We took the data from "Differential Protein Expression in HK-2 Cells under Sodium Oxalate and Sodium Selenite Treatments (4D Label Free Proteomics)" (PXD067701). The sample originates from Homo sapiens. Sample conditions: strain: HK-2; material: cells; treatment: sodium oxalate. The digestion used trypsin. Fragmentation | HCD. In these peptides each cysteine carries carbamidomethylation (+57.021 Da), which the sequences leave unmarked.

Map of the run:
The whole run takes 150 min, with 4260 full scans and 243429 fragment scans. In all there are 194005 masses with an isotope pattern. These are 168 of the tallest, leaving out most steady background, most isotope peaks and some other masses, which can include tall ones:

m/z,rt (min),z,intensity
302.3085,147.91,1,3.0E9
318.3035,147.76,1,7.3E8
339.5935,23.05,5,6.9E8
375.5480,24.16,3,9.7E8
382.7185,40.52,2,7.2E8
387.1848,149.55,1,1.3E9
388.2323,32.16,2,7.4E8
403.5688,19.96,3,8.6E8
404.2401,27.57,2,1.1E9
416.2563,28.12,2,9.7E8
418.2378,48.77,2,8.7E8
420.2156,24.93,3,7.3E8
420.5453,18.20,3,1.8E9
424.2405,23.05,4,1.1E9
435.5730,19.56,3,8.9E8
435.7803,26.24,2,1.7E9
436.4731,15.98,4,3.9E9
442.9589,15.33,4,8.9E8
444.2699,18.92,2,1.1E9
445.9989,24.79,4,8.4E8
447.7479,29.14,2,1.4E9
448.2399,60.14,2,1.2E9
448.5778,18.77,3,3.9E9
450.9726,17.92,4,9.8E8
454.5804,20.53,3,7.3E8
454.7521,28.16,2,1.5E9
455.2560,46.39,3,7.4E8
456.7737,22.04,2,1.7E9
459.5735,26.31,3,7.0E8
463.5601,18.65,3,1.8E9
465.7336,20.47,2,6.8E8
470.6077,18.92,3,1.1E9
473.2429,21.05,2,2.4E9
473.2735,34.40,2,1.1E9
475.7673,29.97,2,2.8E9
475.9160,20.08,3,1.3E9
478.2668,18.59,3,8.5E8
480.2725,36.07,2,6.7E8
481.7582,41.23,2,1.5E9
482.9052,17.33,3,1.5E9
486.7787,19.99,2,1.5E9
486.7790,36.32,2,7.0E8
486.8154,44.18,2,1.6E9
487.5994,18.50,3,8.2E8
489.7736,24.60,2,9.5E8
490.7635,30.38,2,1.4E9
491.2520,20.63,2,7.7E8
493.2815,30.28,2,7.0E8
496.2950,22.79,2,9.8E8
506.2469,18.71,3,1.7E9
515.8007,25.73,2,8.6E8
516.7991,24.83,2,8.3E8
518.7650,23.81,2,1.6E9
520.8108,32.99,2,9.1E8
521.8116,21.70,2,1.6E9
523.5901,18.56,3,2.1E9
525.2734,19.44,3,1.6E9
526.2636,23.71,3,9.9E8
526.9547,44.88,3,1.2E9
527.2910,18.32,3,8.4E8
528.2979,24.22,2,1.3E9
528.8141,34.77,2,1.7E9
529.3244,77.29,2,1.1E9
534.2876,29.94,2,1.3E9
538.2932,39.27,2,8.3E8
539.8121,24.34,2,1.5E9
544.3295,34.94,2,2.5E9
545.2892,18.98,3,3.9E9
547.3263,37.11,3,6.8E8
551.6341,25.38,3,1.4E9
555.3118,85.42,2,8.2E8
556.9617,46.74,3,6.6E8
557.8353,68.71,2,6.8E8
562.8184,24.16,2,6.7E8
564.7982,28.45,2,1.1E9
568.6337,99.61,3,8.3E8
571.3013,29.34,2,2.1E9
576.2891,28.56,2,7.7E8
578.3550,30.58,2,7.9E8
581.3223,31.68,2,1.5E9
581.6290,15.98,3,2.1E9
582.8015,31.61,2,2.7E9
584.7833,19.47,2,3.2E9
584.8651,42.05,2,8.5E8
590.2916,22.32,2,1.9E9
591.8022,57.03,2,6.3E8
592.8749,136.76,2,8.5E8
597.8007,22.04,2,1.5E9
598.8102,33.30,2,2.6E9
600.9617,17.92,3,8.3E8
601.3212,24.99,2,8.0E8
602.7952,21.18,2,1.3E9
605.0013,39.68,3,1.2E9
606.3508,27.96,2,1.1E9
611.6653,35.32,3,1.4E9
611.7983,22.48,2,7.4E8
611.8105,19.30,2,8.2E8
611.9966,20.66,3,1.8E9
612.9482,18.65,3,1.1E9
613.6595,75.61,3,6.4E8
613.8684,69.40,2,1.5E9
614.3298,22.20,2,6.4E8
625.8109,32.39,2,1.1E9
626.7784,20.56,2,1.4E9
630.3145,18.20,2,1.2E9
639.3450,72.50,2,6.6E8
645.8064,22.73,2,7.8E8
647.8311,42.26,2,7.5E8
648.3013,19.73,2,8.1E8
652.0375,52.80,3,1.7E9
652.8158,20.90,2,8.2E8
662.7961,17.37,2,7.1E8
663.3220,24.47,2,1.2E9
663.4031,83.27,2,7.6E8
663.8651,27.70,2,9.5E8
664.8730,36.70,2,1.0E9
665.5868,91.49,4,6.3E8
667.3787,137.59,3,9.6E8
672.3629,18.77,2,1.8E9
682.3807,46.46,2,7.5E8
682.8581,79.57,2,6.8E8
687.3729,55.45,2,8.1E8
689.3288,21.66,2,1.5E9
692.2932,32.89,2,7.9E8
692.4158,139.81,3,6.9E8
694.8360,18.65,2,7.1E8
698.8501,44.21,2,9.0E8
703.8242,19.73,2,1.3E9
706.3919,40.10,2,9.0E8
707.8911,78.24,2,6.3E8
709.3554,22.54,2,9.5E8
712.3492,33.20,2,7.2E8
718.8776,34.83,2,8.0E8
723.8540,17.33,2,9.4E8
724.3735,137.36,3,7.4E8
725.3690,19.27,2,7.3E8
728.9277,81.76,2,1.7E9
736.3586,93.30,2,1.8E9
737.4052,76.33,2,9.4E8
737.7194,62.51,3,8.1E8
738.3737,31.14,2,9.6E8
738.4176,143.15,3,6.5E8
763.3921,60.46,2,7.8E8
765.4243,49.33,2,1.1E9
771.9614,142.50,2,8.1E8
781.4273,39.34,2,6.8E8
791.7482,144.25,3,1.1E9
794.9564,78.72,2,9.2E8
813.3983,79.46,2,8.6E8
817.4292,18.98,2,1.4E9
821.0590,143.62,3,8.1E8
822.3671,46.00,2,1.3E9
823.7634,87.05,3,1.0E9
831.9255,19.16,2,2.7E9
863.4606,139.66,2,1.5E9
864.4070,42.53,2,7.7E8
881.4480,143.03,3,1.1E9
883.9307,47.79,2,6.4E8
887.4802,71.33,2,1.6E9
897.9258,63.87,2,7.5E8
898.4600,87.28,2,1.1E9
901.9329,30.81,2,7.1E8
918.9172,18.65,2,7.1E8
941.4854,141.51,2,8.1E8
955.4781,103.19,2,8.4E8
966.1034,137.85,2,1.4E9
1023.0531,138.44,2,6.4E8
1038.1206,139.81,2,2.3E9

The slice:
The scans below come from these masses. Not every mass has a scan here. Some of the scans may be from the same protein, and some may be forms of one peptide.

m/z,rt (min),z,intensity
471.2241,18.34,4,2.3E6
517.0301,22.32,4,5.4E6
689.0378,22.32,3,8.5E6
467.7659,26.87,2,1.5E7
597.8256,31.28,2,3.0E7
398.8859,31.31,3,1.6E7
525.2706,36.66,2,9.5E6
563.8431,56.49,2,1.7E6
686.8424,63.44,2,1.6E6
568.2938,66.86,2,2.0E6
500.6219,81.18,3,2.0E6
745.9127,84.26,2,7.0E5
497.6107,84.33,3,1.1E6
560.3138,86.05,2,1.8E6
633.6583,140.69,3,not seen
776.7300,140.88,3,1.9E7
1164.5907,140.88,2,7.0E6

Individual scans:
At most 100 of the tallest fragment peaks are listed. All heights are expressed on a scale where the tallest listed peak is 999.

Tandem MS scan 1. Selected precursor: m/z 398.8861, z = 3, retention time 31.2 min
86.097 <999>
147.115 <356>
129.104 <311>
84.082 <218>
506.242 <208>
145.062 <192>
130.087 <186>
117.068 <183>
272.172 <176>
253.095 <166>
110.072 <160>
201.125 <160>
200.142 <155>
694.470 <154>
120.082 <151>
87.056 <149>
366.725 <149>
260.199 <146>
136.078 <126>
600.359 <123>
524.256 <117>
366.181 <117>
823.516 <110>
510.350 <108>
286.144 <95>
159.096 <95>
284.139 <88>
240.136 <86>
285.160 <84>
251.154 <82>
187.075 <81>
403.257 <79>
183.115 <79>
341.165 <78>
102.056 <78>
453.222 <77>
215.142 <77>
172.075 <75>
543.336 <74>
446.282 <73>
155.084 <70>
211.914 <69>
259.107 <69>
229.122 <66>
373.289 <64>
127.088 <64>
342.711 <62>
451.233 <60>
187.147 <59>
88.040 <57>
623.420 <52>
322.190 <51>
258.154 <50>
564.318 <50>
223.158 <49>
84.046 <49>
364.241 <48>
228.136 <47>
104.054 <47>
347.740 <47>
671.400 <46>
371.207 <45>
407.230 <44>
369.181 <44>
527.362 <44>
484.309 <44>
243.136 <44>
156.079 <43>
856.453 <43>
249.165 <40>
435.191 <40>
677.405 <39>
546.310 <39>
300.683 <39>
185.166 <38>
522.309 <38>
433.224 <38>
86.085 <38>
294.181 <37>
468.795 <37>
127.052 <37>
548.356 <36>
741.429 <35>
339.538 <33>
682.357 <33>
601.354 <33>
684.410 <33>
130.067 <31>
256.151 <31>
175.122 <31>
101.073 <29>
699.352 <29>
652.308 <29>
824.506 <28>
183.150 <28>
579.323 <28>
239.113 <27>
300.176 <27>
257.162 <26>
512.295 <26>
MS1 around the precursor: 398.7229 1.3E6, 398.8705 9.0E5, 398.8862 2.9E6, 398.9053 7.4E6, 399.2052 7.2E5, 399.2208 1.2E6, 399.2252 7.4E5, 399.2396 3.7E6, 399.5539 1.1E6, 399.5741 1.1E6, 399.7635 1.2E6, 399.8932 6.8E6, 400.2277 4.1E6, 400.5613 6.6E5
Peak assignments:
* 147.115 = y1
* 260.199 = y2
* 446.282 = y3
* 543.336 = y4
* 272.172 = y4++
* 600.359 = y5
* 300.683 = y5++
* 671.400 = y6
* 253.095 = b2
* 127.052 = b2++
* 366.181 = b3
* 524.256 = b5
* 652.308 = b7
* 129.104 = y1-H2O
* 130.087 = y1-NH3
* 506.242 = b5-H2O
* 88.040 = a1
* 341.165 = internal GPW
* 84.082 = immonium K-NH3
* 86.097 = immonium L/I
* 110.072 = immonium H
* 159.096 = immonium W
What it could be:
1) DHISAAGPWLK, 0.99
From: Aconitate hydratase, mitochondrial (ACO2, Q99798)

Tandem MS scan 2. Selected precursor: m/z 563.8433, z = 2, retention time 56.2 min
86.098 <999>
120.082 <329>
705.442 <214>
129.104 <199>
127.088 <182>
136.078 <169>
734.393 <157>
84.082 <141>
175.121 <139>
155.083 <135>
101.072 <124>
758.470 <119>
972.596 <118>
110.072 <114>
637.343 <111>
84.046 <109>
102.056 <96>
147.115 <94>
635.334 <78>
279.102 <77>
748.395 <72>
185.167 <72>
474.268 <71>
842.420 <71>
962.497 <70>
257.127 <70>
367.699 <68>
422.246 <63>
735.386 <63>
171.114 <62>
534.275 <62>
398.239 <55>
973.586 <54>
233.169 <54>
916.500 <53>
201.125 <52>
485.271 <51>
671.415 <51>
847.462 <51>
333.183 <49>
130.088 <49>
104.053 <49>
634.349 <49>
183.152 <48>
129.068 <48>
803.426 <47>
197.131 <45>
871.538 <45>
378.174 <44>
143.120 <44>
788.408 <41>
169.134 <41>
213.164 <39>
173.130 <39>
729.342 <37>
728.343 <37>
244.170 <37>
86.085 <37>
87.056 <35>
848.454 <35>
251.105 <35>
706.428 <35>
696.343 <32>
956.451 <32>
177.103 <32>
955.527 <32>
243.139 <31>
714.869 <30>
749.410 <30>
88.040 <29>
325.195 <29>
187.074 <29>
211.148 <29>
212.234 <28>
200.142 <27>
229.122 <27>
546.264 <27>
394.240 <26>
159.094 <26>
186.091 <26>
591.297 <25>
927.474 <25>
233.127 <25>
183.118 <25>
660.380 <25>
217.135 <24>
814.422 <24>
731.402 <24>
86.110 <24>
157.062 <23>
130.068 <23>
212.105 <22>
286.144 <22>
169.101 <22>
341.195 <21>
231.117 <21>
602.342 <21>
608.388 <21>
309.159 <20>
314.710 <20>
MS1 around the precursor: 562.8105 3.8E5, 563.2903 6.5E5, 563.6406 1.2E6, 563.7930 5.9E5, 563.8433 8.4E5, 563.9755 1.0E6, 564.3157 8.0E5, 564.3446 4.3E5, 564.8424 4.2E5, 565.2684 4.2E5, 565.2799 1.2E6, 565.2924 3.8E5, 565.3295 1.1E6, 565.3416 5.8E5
Peak assignments:
* 147.115 = y1
* 244.170 = y2
* 398.239 = y4
* 608.388 = y6
* 705.442 = y7
* 972.596 = y10
* 155.083 = b2
* 309.159 = b4
* 422.246 = b5
* 129.104 = y1-H2O
* 130.088 = y1-NH3
* 127.088 = a2
* 84.082 = immonium K-NH3
* 86.098 = immonium L/I
What it could be:
1) GPPGLPPLPGPK, 0.70
2) another sequence or form, 0.30
From: Isoform 5 of Splicing factor 1 (SF1, Q15637-5), if the peptide is right

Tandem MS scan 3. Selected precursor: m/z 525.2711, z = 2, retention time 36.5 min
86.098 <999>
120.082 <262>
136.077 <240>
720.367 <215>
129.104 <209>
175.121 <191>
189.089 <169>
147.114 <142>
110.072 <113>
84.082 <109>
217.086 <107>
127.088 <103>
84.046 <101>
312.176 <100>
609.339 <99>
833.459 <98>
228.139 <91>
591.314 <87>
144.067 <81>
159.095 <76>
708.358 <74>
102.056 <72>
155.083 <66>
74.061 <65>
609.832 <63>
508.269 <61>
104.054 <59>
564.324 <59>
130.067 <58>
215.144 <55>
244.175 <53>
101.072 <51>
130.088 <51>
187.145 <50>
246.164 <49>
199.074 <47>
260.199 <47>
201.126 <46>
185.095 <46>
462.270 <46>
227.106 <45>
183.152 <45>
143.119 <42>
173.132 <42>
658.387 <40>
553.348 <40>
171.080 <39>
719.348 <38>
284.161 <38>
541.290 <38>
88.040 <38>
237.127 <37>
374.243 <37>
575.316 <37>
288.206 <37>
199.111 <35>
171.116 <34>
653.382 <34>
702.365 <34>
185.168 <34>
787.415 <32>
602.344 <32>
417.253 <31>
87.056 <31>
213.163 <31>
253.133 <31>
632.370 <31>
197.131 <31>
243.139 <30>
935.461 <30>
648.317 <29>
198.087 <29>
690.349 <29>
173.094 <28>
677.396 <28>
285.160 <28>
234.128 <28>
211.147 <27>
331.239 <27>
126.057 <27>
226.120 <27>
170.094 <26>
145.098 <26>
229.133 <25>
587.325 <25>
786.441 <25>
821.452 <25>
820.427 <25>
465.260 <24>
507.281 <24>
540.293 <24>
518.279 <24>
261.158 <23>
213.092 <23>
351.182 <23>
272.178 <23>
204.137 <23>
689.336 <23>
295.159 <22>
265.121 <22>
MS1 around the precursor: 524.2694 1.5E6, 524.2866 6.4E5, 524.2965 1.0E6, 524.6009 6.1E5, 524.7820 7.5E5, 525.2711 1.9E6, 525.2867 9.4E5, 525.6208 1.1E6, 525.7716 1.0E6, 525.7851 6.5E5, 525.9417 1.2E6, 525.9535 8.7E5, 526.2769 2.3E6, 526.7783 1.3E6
Peak assignments:
* 147.114 = y1
* 260.199 = y2
* 331.239 = y3
* 462.270 = y4
* 591.314 = y5
* 720.367 = y6
* 833.459 = y7
* 217.086 = b2
* 129.104 = y1-H2O
* 130.088 = y1-NH3
* 702.365 = y6-H2O
* 199.074 = b2-H2O
* 88.040 = a1
* 189.089 = a2
* 74.061 = immonium T
* 84.046 = immonium E-H2O
* 84.082 = immonium K-NH3
* 86.098 = immonium L/I
* 102.056 = immonium E
* 104.054 = immonium M
What it could be:
1) DTIEEMALK, 0.99
From: Mitochondrial proton/calcium exchanger protein (LETM1, O95202)

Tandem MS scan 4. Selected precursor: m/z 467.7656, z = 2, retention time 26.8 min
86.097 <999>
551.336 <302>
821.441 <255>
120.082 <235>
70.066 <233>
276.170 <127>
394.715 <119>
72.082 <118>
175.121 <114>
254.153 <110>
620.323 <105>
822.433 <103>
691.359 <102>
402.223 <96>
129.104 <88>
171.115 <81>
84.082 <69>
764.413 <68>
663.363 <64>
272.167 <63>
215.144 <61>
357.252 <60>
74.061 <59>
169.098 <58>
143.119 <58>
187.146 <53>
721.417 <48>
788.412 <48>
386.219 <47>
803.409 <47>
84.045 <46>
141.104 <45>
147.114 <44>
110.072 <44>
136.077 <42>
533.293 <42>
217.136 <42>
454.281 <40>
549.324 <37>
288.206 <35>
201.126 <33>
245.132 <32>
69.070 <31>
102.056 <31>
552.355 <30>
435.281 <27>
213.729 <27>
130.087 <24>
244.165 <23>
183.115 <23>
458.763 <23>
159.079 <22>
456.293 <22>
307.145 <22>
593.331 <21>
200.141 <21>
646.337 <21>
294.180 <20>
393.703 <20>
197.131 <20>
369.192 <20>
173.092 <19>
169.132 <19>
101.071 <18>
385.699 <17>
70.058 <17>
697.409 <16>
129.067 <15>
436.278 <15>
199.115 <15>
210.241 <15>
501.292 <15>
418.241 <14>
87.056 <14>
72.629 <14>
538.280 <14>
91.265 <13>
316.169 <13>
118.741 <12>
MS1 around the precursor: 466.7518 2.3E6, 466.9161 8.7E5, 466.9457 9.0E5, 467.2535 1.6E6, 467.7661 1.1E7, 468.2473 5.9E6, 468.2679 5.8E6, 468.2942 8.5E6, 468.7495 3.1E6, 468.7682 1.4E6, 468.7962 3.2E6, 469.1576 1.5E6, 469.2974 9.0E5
Peak assignments:
* 175.121 = y1
* 288.206 = y2
* 435.281 = y3
* 549.324 = y4
* 663.363 = y5
* 764.413 = y6
* 821.441 = y7
* 171.115 = b2
* 272.167 = b3
* 418.241 = y3-NH3
* 646.337 = y5-NH3
* 803.409 = y7-H2O
* 402.223 = y7-H2O++
* 254.153 = b3-H2O
* 143.119 = a2
* 244.165 = a3
* 458.763 = precursor-H2O++
* 159.079 = internal GT
* 74.061 = immonium T
* 86.097 = immonium L/I
* 87.056 = immonium N
* 120.082 = immonium F
What it could be:
1) IGTNNFLR, 0.99
From: Mitochondrial proton/calcium exchanger protein (LETM1, O95202)

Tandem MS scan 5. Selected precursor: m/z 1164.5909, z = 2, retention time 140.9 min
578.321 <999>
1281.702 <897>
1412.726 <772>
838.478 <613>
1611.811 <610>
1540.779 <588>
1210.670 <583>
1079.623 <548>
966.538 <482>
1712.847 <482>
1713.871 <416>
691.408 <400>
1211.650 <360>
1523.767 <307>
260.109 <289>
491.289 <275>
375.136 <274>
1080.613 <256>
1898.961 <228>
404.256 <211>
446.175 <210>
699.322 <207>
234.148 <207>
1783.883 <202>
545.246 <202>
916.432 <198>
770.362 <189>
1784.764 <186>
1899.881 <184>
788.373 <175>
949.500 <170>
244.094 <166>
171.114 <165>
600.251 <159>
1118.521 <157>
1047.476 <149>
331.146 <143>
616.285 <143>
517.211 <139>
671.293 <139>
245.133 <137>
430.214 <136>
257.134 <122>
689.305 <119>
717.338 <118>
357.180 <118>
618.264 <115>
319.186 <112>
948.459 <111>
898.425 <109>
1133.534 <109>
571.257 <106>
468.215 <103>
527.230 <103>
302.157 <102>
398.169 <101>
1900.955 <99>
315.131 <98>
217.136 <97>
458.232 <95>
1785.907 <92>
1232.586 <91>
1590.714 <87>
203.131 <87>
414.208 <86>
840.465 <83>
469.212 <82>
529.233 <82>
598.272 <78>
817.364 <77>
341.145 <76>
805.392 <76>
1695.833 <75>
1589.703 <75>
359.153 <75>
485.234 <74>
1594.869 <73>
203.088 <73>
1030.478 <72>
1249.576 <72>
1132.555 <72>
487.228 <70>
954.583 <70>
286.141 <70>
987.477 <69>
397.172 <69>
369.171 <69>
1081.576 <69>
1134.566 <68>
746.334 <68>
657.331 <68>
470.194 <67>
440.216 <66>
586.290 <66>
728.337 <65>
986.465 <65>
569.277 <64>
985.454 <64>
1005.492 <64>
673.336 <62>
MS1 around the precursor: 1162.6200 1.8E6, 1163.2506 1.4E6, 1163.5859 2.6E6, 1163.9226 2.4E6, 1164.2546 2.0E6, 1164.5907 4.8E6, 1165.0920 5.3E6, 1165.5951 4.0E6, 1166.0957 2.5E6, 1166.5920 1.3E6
Peak assignments:
* 234.148 = y2
* 404.256 = y4
* 491.289 = y5
* 578.321 = y6
* 691.408 = y7
* 838.478 = y8
* 966.538 = y9
* 1079.623 = y10
* 1210.670 = y11
* 1281.702 = y12
* 1898.961 = y18
* 171.114 = b2
* 302.157 = b3
* 430.214 = b4
* 545.246 = b5
* 616.285 = b6
* 717.338 = b7
* 788.373 = b8
* 916.432 = b9
* 1047.476 = b10
* 1118.521 = b11
* 1523.767 = y14-NH3
* 1005.492 = y19-NH3++
* 527.230 = b5-H2O
* 598.272 = b6-H2O
* 699.322 = b7-H2O
* 770.362 = b8-H2O
* 898.425 = b9-H2O
* 203.088 = internal AM
* 244.094 = internal QD
* 245.133 = internal ML
* 260.109 = internal MQ
* 315.131 = internal QDA
* 331.146 = internal AMQ
* 375.136 = internal MQD
* 446.175 = internal AMQD
What it could be:
1) VAMQDATAQMAMLQFISSGLSK, 0.99
From: Aconitate hydratase, mitochondrial (ACO2, Q99798)

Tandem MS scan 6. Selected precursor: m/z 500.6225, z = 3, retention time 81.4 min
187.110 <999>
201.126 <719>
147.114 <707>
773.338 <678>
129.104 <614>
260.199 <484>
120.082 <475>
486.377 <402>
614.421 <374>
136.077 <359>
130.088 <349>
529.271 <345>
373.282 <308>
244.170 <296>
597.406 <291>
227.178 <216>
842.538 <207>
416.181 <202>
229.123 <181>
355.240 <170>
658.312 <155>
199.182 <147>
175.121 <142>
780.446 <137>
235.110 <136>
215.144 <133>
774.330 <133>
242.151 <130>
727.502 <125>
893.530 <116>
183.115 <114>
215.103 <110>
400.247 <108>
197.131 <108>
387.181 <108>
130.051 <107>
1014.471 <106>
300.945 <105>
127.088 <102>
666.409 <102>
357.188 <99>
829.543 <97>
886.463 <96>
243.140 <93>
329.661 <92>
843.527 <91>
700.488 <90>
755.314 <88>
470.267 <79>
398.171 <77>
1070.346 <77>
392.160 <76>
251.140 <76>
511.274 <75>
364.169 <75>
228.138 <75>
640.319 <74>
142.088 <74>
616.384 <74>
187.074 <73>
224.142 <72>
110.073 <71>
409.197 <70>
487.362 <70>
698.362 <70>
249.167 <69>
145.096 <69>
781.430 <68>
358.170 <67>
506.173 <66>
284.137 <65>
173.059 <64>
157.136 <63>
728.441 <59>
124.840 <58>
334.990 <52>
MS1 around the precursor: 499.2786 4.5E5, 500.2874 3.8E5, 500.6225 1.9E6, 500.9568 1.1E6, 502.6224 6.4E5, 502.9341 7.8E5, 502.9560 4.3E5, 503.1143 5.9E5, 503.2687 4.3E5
Peak assignments:
* 147.114 = y1
* 260.199 = y2
* 373.282 = y3
* 486.377 = y4
* 614.421 = y5
* 727.502 = y6
* 842.538 = y7
* 173.059 = b2
* 416.181 = b4
* 529.271 = b5
* 658.312 = b6
* 329.661 = b6++
* 773.338 = b7
* 1014.471 = b9
* 129.104 = y1-H2O
* 130.088 = y1-NH3
* 597.406 = y5-NH3
* 398.171 = b4-H2O
* 755.314 = b7-H2O
* 355.240 = internal LQI
* 470.267 = internal DLQI
What it could be:
1) DGKDLEDLQILIK, 0.99
From: Aconitate hydratase, mitochondrial (ACO2, Q99798)

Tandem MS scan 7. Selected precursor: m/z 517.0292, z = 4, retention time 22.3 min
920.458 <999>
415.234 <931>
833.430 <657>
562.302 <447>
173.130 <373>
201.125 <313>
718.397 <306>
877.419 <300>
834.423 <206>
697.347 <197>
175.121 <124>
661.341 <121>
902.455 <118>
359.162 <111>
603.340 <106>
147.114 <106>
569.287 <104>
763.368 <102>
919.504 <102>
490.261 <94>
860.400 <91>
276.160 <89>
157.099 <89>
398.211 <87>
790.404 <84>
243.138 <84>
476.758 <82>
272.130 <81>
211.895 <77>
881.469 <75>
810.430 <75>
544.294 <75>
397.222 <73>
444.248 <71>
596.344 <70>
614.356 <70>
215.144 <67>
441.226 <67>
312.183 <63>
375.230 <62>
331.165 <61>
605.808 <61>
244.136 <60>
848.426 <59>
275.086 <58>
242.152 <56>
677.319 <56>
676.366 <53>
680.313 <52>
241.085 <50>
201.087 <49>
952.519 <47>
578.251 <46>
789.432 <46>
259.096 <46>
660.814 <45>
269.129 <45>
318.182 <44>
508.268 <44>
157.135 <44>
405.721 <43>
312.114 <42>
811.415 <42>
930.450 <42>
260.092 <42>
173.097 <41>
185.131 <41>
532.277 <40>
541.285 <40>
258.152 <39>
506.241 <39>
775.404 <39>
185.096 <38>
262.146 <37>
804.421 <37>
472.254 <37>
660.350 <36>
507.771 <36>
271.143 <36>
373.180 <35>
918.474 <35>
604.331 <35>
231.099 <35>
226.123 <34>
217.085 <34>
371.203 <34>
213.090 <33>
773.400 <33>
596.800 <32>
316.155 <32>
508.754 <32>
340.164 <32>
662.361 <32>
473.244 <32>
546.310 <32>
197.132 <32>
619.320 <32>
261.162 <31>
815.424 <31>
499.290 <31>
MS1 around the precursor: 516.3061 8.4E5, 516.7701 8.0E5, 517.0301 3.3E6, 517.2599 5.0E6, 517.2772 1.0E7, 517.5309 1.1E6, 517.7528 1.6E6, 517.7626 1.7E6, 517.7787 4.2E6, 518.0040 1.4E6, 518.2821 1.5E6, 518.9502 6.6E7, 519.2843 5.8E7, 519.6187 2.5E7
Peak assignments:
* 175.121 = y1
* 312.183 = y2
* 441.226 = y3
* 569.287 = y4
* 697.347 = y5
* 810.430 = y6
* 405.721 = y6++
* 881.469 = y7
* 952.519 = y8
* 476.758 = y8++
* 541.285 = y9++
* 605.808 = y10++
* 614.356 = b6
* 680.313 = y5-NH3
* 532.277 = y9-H2O++
* 596.800 = y10-H2O++
* 596.344 = b6-H2O
* 676.366 = b13-NH3++
* 804.421 = b15-NH3++
What it could be:
1) AKLEATLQEEAAIQQEHR, 0.90
From: Mitochondrial proton/calcium exchanger protein (LETM1, O95202)

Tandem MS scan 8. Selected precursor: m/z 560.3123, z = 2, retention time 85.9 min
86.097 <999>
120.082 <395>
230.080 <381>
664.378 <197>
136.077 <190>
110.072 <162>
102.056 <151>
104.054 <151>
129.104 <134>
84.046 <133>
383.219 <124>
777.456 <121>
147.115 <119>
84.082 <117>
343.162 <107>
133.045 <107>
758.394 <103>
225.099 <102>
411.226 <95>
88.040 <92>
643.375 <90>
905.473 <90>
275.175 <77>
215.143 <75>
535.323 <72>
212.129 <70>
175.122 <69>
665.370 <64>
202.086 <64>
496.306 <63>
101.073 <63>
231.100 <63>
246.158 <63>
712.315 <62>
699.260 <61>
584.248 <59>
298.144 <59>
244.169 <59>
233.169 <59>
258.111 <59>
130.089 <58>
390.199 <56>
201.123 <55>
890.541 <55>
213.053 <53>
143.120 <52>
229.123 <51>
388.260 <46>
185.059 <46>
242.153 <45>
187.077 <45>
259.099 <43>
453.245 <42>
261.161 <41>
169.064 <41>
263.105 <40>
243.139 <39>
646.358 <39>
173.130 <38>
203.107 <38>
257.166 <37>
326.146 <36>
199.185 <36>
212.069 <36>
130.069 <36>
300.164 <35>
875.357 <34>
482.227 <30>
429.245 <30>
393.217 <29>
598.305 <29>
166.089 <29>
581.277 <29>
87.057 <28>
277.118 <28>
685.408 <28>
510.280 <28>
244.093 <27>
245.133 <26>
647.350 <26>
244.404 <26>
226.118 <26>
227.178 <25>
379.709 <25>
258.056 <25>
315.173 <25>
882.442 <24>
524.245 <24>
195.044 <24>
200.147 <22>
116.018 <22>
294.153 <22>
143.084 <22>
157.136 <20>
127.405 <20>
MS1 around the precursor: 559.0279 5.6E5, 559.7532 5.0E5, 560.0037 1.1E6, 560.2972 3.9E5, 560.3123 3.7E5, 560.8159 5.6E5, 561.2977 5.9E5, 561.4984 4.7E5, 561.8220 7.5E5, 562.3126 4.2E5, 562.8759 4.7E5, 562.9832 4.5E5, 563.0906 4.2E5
Peak assignments:
* 147.115 = y1
* 275.175 = y2
* 388.260 = y3
* 535.323 = y4
* 664.378 = y5
* 777.456 = y6
* 890.541 = y7
* 230.080 = b2
* 343.162 = b3
* 129.104 = y1-H2O
* 130.089 = y1-NH3
* 257.166 = y2-H2O
* 646.358 = y5-H2O
* 647.350 = y5-NH3
* 212.069 = b2-H2O
* 213.053 = b2-NH3
* 88.040 = a1
* 202.086 = a2
* 315.173 = a3
* 84.046 = immonium E-H2O
* 84.082 = immonium K-NH3
* 86.097 = immonium L/I
* 87.057 = immonium N
* 101.073 = immonium Q
* 102.056 = immonium E
* 120.082 = immonium F
What it could be:
1) DNLIEFLQK, 0.99
From: Origin recognition complex subunit 3 (ORC3, Q9UBD5)

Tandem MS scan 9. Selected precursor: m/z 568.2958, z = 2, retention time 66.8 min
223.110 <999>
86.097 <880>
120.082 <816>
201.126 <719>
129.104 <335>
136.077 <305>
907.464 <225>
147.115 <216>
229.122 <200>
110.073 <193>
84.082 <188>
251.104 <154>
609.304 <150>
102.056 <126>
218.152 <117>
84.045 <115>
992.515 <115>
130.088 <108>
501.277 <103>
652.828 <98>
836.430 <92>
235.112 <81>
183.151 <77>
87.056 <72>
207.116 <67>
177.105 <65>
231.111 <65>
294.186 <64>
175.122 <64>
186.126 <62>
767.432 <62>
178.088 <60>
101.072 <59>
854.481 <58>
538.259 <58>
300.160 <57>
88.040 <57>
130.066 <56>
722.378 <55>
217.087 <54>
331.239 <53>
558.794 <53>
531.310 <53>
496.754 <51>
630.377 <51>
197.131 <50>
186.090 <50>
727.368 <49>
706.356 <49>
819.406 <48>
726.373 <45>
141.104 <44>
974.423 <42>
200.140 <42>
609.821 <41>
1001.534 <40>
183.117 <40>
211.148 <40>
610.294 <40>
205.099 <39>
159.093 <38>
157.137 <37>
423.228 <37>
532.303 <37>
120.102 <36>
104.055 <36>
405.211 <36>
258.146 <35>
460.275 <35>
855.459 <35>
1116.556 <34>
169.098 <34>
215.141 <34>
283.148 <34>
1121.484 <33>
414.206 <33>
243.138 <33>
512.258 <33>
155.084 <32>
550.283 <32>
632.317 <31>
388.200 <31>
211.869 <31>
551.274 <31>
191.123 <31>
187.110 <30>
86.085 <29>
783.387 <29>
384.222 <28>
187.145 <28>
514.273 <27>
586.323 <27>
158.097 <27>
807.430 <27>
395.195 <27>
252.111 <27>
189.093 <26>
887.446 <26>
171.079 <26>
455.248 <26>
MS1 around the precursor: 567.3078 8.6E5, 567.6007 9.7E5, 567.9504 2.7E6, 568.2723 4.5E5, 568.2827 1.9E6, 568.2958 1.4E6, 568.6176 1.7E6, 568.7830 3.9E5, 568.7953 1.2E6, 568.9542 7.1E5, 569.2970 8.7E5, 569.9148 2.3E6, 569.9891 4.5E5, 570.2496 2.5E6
Peak assignments:
* 147.115 = y1
* 294.186 = y2
* 423.228 = y3
* 538.259 = y4
* 609.304 = y5
* 722.378 = y6
* 836.430 = y7
* 907.464 = y8
* 229.122 = b2
* 300.160 = b3
* 414.206 = b4
* 129.104 = y1-H2O
* 130.088 = y1-NH3
* 819.406 = y7-NH3
* 88.040 = a1
* 201.126 = a2
* 84.045 = immonium E-H2O
* 84.082 = immonium K-NH3
* 86.097 = immonium L/I
* 87.056 = immonium N
* 102.056 = immonium E
* 120.082 = immonium F
What it could be:
1) DIANLADEFK, 0.90
From: Aconitate hydratase, mitochondrial (ACO2, Q99798)

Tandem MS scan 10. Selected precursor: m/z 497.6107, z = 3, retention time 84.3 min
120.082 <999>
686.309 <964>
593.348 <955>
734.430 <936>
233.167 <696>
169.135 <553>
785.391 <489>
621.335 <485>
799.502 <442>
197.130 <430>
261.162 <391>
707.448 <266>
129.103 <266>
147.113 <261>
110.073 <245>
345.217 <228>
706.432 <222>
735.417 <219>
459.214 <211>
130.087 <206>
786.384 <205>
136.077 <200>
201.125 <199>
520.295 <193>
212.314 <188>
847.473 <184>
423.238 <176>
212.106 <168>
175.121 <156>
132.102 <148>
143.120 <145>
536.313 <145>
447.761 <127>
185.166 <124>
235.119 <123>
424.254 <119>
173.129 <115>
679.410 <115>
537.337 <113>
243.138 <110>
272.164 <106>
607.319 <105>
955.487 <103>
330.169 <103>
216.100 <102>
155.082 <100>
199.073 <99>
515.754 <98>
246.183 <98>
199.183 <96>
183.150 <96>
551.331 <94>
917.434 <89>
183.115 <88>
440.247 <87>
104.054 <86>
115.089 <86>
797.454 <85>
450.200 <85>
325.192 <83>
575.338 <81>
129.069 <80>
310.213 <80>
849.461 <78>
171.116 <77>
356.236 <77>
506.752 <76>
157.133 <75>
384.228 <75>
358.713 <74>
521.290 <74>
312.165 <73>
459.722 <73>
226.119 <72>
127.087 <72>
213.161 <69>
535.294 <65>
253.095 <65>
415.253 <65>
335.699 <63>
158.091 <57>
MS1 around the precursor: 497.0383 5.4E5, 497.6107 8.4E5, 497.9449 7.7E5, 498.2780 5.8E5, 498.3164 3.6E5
Peak assignments:
* 175.121 = y1
* 423.238 = y3
* 536.313 = y4
* 593.348 = y5
* 706.432 = y6
* 686.309 = b6
* 785.391 = b7
* 955.487 = b9
* 158.091 = y1-NH3
* 575.338 = y5-H2O
* 272.164 = internal GLT
* 120.082 = immonium F
What it could be:
1) GREDLDVLGLTFR, 0.99
From: Beta-arrestin-1 (ARRB1, P49407)

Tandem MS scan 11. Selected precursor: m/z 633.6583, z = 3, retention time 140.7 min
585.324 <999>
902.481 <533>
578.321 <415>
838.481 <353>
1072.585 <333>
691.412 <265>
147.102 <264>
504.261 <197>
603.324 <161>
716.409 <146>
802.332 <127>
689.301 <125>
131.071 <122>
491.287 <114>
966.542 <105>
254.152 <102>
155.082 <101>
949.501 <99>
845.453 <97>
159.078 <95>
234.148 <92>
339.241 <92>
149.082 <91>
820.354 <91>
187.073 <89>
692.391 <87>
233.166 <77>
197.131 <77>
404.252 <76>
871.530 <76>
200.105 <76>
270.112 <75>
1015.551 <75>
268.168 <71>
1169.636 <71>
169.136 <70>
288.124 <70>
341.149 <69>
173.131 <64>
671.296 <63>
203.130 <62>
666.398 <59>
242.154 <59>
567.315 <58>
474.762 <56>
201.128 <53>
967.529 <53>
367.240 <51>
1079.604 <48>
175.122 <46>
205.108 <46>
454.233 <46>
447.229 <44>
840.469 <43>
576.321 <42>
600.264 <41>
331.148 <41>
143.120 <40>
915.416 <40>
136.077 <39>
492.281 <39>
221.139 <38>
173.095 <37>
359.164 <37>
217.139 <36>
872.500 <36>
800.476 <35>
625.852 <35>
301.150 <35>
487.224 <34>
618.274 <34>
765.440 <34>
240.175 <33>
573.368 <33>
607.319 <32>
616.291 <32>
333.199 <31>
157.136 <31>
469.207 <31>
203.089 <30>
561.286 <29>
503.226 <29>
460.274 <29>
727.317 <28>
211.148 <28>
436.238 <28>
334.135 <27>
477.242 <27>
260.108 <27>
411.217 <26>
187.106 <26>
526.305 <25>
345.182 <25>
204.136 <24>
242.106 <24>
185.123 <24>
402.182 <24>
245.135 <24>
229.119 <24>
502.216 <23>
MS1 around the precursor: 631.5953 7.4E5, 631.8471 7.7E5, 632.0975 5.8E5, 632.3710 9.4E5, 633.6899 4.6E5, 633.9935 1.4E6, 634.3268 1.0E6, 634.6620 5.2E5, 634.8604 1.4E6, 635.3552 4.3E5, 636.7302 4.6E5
Compared with scan 5, the neutral mass is about 429.21 Da lighter. The peaks in common include scan 5's y2, y4, y5, y6, y7, y8, y9 and y10. Moved by the same mass: that scan's b6 to 187.073 (b2 here), b7 to 288.124 (b3 here), b8 to 359.164 (b4 here), b9 to 487.224 (b5 here), b10 to 618.274 (b6 here).
Peak assignments:
* 234.148 = y2
* 404.252 = y4
* 491.287 = y5
* 578.321 = y6
* 691.412 = y7
* 838.481 = y8
* 966.542 = y9
* 1079.604 = y10
* 187.073 = b2
* 288.124 = b3
* 359.164 = b4
* 487.224 = b5
* 618.274 = b6
* 689.301 = b7
* 820.354 = b8
* 561.286 = y6-NH3
* 411.217 = y8-NH3++
* 949.501 = y9-NH3
* 474.762 = y9-H2O++
* 270.112 = b3-H2O
* 341.149 = b4-H2O
* 469.207 = b5-H2O
* 600.264 = b6-H2O
* 671.296 = b7-H2O
* 802.332 = b8-H2O
* 915.416 = b9-H2O
* 159.078 = a2
* 331.148 = internal AQM
* 345.182 = internal ISSG
* 402.182 = internal AQMA
What it could be:
1) DATAQMAMLQFISSGLSK, 0.99
From: Aconitate hydratase, mitochondrial (ACO2, Q99798)

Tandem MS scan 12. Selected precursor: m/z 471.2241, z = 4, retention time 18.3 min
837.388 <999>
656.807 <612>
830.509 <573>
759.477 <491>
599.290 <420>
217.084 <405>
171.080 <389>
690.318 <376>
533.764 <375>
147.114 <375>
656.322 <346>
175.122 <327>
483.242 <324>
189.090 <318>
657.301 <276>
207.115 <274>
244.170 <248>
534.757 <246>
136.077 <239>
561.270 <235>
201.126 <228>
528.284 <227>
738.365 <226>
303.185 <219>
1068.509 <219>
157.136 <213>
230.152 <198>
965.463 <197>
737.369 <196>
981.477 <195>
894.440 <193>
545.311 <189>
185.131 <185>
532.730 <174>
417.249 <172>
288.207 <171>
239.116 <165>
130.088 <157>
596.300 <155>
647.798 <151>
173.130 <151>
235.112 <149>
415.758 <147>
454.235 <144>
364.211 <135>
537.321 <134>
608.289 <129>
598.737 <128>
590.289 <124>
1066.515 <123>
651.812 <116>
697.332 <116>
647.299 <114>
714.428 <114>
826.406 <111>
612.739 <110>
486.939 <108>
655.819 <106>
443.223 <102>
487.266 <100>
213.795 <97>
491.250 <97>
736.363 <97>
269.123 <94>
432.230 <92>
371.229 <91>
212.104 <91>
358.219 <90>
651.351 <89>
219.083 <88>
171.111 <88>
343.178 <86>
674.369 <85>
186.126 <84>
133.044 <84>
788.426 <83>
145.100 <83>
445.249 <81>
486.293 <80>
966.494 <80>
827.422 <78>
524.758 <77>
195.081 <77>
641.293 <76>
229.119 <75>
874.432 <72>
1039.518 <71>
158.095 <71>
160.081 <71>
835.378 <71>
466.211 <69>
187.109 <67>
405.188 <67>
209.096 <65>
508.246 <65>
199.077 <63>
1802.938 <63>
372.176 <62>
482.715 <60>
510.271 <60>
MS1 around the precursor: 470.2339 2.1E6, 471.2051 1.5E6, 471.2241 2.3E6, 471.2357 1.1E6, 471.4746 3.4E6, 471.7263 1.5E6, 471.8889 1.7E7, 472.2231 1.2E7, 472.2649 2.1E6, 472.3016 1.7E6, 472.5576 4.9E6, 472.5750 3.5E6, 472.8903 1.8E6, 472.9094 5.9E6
Peak assignments:
* 175.122 = y1
* 288.207 = y2
* 417.249 = y3
* 545.311 = y4
* 239.116 = b2
* 532.730 = b9++
* 612.739 = b10++
* 158.095 = y1-NH3
* 528.284 = y4-NH3
* 466.211 = b8-H2O++
* 133.044 = immonium C(cam)
* 136.077 = immonium Y
What it could be:
1) THYHAMHADCLQELR, 0.90
From: MHC class I polypeptide-related sequence A (MICA, Q29983)

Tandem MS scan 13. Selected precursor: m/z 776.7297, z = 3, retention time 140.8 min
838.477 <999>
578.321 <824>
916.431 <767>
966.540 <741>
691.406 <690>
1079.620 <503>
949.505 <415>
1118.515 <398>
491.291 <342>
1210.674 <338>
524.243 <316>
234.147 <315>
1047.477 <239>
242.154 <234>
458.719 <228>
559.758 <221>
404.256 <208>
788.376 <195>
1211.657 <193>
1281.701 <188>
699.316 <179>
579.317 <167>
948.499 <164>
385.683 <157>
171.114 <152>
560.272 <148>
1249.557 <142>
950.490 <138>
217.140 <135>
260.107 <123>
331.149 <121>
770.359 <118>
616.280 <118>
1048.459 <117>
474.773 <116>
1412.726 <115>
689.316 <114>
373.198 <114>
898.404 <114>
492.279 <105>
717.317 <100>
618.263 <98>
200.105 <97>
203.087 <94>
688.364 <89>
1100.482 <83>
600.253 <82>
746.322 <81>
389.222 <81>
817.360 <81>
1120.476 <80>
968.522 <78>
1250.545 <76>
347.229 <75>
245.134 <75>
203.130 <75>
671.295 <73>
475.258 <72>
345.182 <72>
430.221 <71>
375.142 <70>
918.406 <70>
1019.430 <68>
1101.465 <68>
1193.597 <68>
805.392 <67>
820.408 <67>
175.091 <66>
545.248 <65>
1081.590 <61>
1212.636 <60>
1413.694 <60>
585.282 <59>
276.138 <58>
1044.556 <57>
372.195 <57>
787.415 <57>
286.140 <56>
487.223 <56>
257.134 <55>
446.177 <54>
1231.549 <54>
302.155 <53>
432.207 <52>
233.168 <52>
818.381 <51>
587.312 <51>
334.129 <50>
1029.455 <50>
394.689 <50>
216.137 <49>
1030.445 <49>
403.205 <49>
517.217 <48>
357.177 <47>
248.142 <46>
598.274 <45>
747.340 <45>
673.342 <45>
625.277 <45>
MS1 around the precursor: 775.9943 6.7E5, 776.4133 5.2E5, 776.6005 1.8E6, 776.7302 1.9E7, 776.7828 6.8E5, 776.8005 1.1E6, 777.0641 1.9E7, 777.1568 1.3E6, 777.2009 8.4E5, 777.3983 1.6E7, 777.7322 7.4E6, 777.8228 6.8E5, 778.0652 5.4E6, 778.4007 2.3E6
Same neutral mass as scan 5, in a different charge state and at about the same time. Recurring here: that scan's y5, y6, y7, y8, y9, y10, y11 and y12.
Peak assignments:
* 234.147 = y2
* 347.229 = y3
* 404.256 = y4
* 491.291 = y5
* 578.321 = y6
* 691.406 = y7
* 838.477 = y8
* 966.540 = y9
* 1079.620 = y10
* 1210.674 = y11
* 1281.701 = y12
* 1412.726 = y13
* 171.114 = b2
* 302.155 = b3
* 430.221 = b4
* 545.248 = b5
* 616.280 = b6
* 717.317 = b7
* 788.376 = b8
* 916.431 = b9
* 1047.477 = b10
* 1118.515 = b11
* 1249.557 = b12
* 216.137 = y2-H2O
* 949.505 = y9-NH3
* 474.773 = y9-H2O++
* 475.258 = y9-NH3++
* 598.274 = b6-H2O
* 699.316 = b7-H2O
* 770.359 = b8-H2O
* 898.404 = b9-H2O
* 1029.455 = b10-H2O
* 1030.445 = b10-NH3
* 1100.482 = b11-H2O
* 1101.465 = b11-NH3
* 1231.549 = b12-H2O
* 175.091 = internal AM-CO
* 200.105 = internal AQ
* 203.087 = internal AM
* 217.140 = internal ML-CO
* 242.154 = internal LQ
* 245.134 = internal ML
* 248.142 = internal QF-CO
* 260.107 = internal MQ
* 276.138 = internal QF
* 331.149 = internal AMQ
* 334.129 = internal MAM
* 345.182 = internal ISSG
* 372.195 = internal ATAQ
* 373.198 = internal MLQ
* 389.222 = internal LQF
* 446.177 = internal AMQD
What it could be:
1) VAMQDATAQMAMLQFISSGLSK, 0.99
From: Aconitate hydratase, mitochondrial (ACO2, Q99798)

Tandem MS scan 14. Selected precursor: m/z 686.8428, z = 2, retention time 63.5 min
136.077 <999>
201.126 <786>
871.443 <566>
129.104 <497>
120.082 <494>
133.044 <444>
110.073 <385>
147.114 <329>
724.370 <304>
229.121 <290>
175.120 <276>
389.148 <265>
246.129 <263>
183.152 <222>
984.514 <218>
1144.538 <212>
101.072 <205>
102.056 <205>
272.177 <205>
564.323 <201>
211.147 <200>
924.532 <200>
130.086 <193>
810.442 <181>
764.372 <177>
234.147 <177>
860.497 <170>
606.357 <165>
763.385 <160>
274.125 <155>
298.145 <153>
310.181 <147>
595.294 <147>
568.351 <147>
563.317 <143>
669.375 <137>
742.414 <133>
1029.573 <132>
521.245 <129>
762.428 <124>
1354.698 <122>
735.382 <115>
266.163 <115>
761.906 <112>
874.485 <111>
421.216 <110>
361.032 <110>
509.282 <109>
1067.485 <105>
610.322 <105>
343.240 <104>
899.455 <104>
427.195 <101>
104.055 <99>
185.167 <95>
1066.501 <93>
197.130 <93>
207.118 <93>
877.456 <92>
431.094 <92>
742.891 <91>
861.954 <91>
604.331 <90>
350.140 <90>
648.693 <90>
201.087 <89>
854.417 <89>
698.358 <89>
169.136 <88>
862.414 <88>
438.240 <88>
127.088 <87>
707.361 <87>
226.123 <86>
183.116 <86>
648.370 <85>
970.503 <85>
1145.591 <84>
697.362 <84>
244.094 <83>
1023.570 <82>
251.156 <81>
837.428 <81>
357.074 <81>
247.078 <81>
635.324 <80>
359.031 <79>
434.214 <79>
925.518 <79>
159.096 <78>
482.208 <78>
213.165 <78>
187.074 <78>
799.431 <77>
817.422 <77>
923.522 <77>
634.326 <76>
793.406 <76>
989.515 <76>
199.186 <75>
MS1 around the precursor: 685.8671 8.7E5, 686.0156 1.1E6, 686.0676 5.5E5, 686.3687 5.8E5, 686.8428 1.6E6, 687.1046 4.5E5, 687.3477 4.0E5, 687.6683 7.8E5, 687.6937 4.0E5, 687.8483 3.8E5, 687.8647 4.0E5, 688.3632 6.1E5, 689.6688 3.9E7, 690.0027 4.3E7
Peak assignments:
* 147.114 = y1
* 310.181 = y2
* 438.240 = y3
* 509.282 = y4
* 610.322 = y5
* 724.370 = y6
* 871.443 = y7
* 984.514 = y8
* 1144.538 = y9
* 229.121 = b2
* 389.148 = b3
* 129.104 = y1-H2O
* 130.086 = y1-NH3
* 421.216 = y3-NH3
* 854.417 = y7-NH3
* 201.126 = a2
* 101.072 = immonium Q
* 120.082 = immonium F
* 133.044 = immonium C(cam)
* 136.077 = immonium Y
What it could be:
1) DICLFNTAQYK, 0.99
From: Beta-arrestin-1 (ARRB1, P49407)

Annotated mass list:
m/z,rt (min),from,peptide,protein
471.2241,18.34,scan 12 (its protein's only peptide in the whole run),THYHAMHADCLQELR,MICA (rests on one peptide)
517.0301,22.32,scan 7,AKLEATLQEEAAIQQEHR,LETM1
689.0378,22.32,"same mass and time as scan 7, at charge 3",AKLEATLQEEAAIQQEHR,LETM1
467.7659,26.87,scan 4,IGTNNFLR,LETM1
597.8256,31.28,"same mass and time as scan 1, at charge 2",DHISAAGPWLK,ACO2
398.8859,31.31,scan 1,DHISAAGPWLK,ACO2
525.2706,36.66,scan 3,DTIEEMALK,LETM1
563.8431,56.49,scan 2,GPPGLPPLPGPK (uncertain),"SF1, if the peptide is right"
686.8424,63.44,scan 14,DICLFNTAQYK,ARRB1
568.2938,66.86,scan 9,DIANLADEFK,ACO2
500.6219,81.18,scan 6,DGKDLEDLQILIK,ACO2
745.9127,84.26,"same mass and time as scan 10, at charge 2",GREDLDVLGLTFR,ARRB1
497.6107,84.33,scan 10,GREDLDVLGLTFR,ARRB1
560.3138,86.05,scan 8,DNLIEFLQK,ORC3
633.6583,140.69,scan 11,DATAQMAMLQFISSGLSK,ACO2
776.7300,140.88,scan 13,VAMQDATAQMAMLQFISSGLSK,ACO2
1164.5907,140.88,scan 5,VAMQDATAQMAMLQFISSGLSK,ACO2

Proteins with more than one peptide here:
- Scans 1, 5, 6, 9, 11 and 13: 5 peptides of Aconitate hydratase, mitochondrial (ACO2, Q99798). These scans cover residues 96-117, 314-323, 575-587 and 595-605 of its 780 residues.
- Scans 3, 4 and 7: 3 peptides of Mitochondrial proton/calcium exchanger protein (LETM1, O95202). These scans cover residues 266-274, 338-345 and 464-481 of its 739 residues.
- Scans 10 and 14: 2 peptides of Beta-arrestin-1 (ARRB1, P49407). These scans cover residues 64-76 and 240-250 of its 418 residues.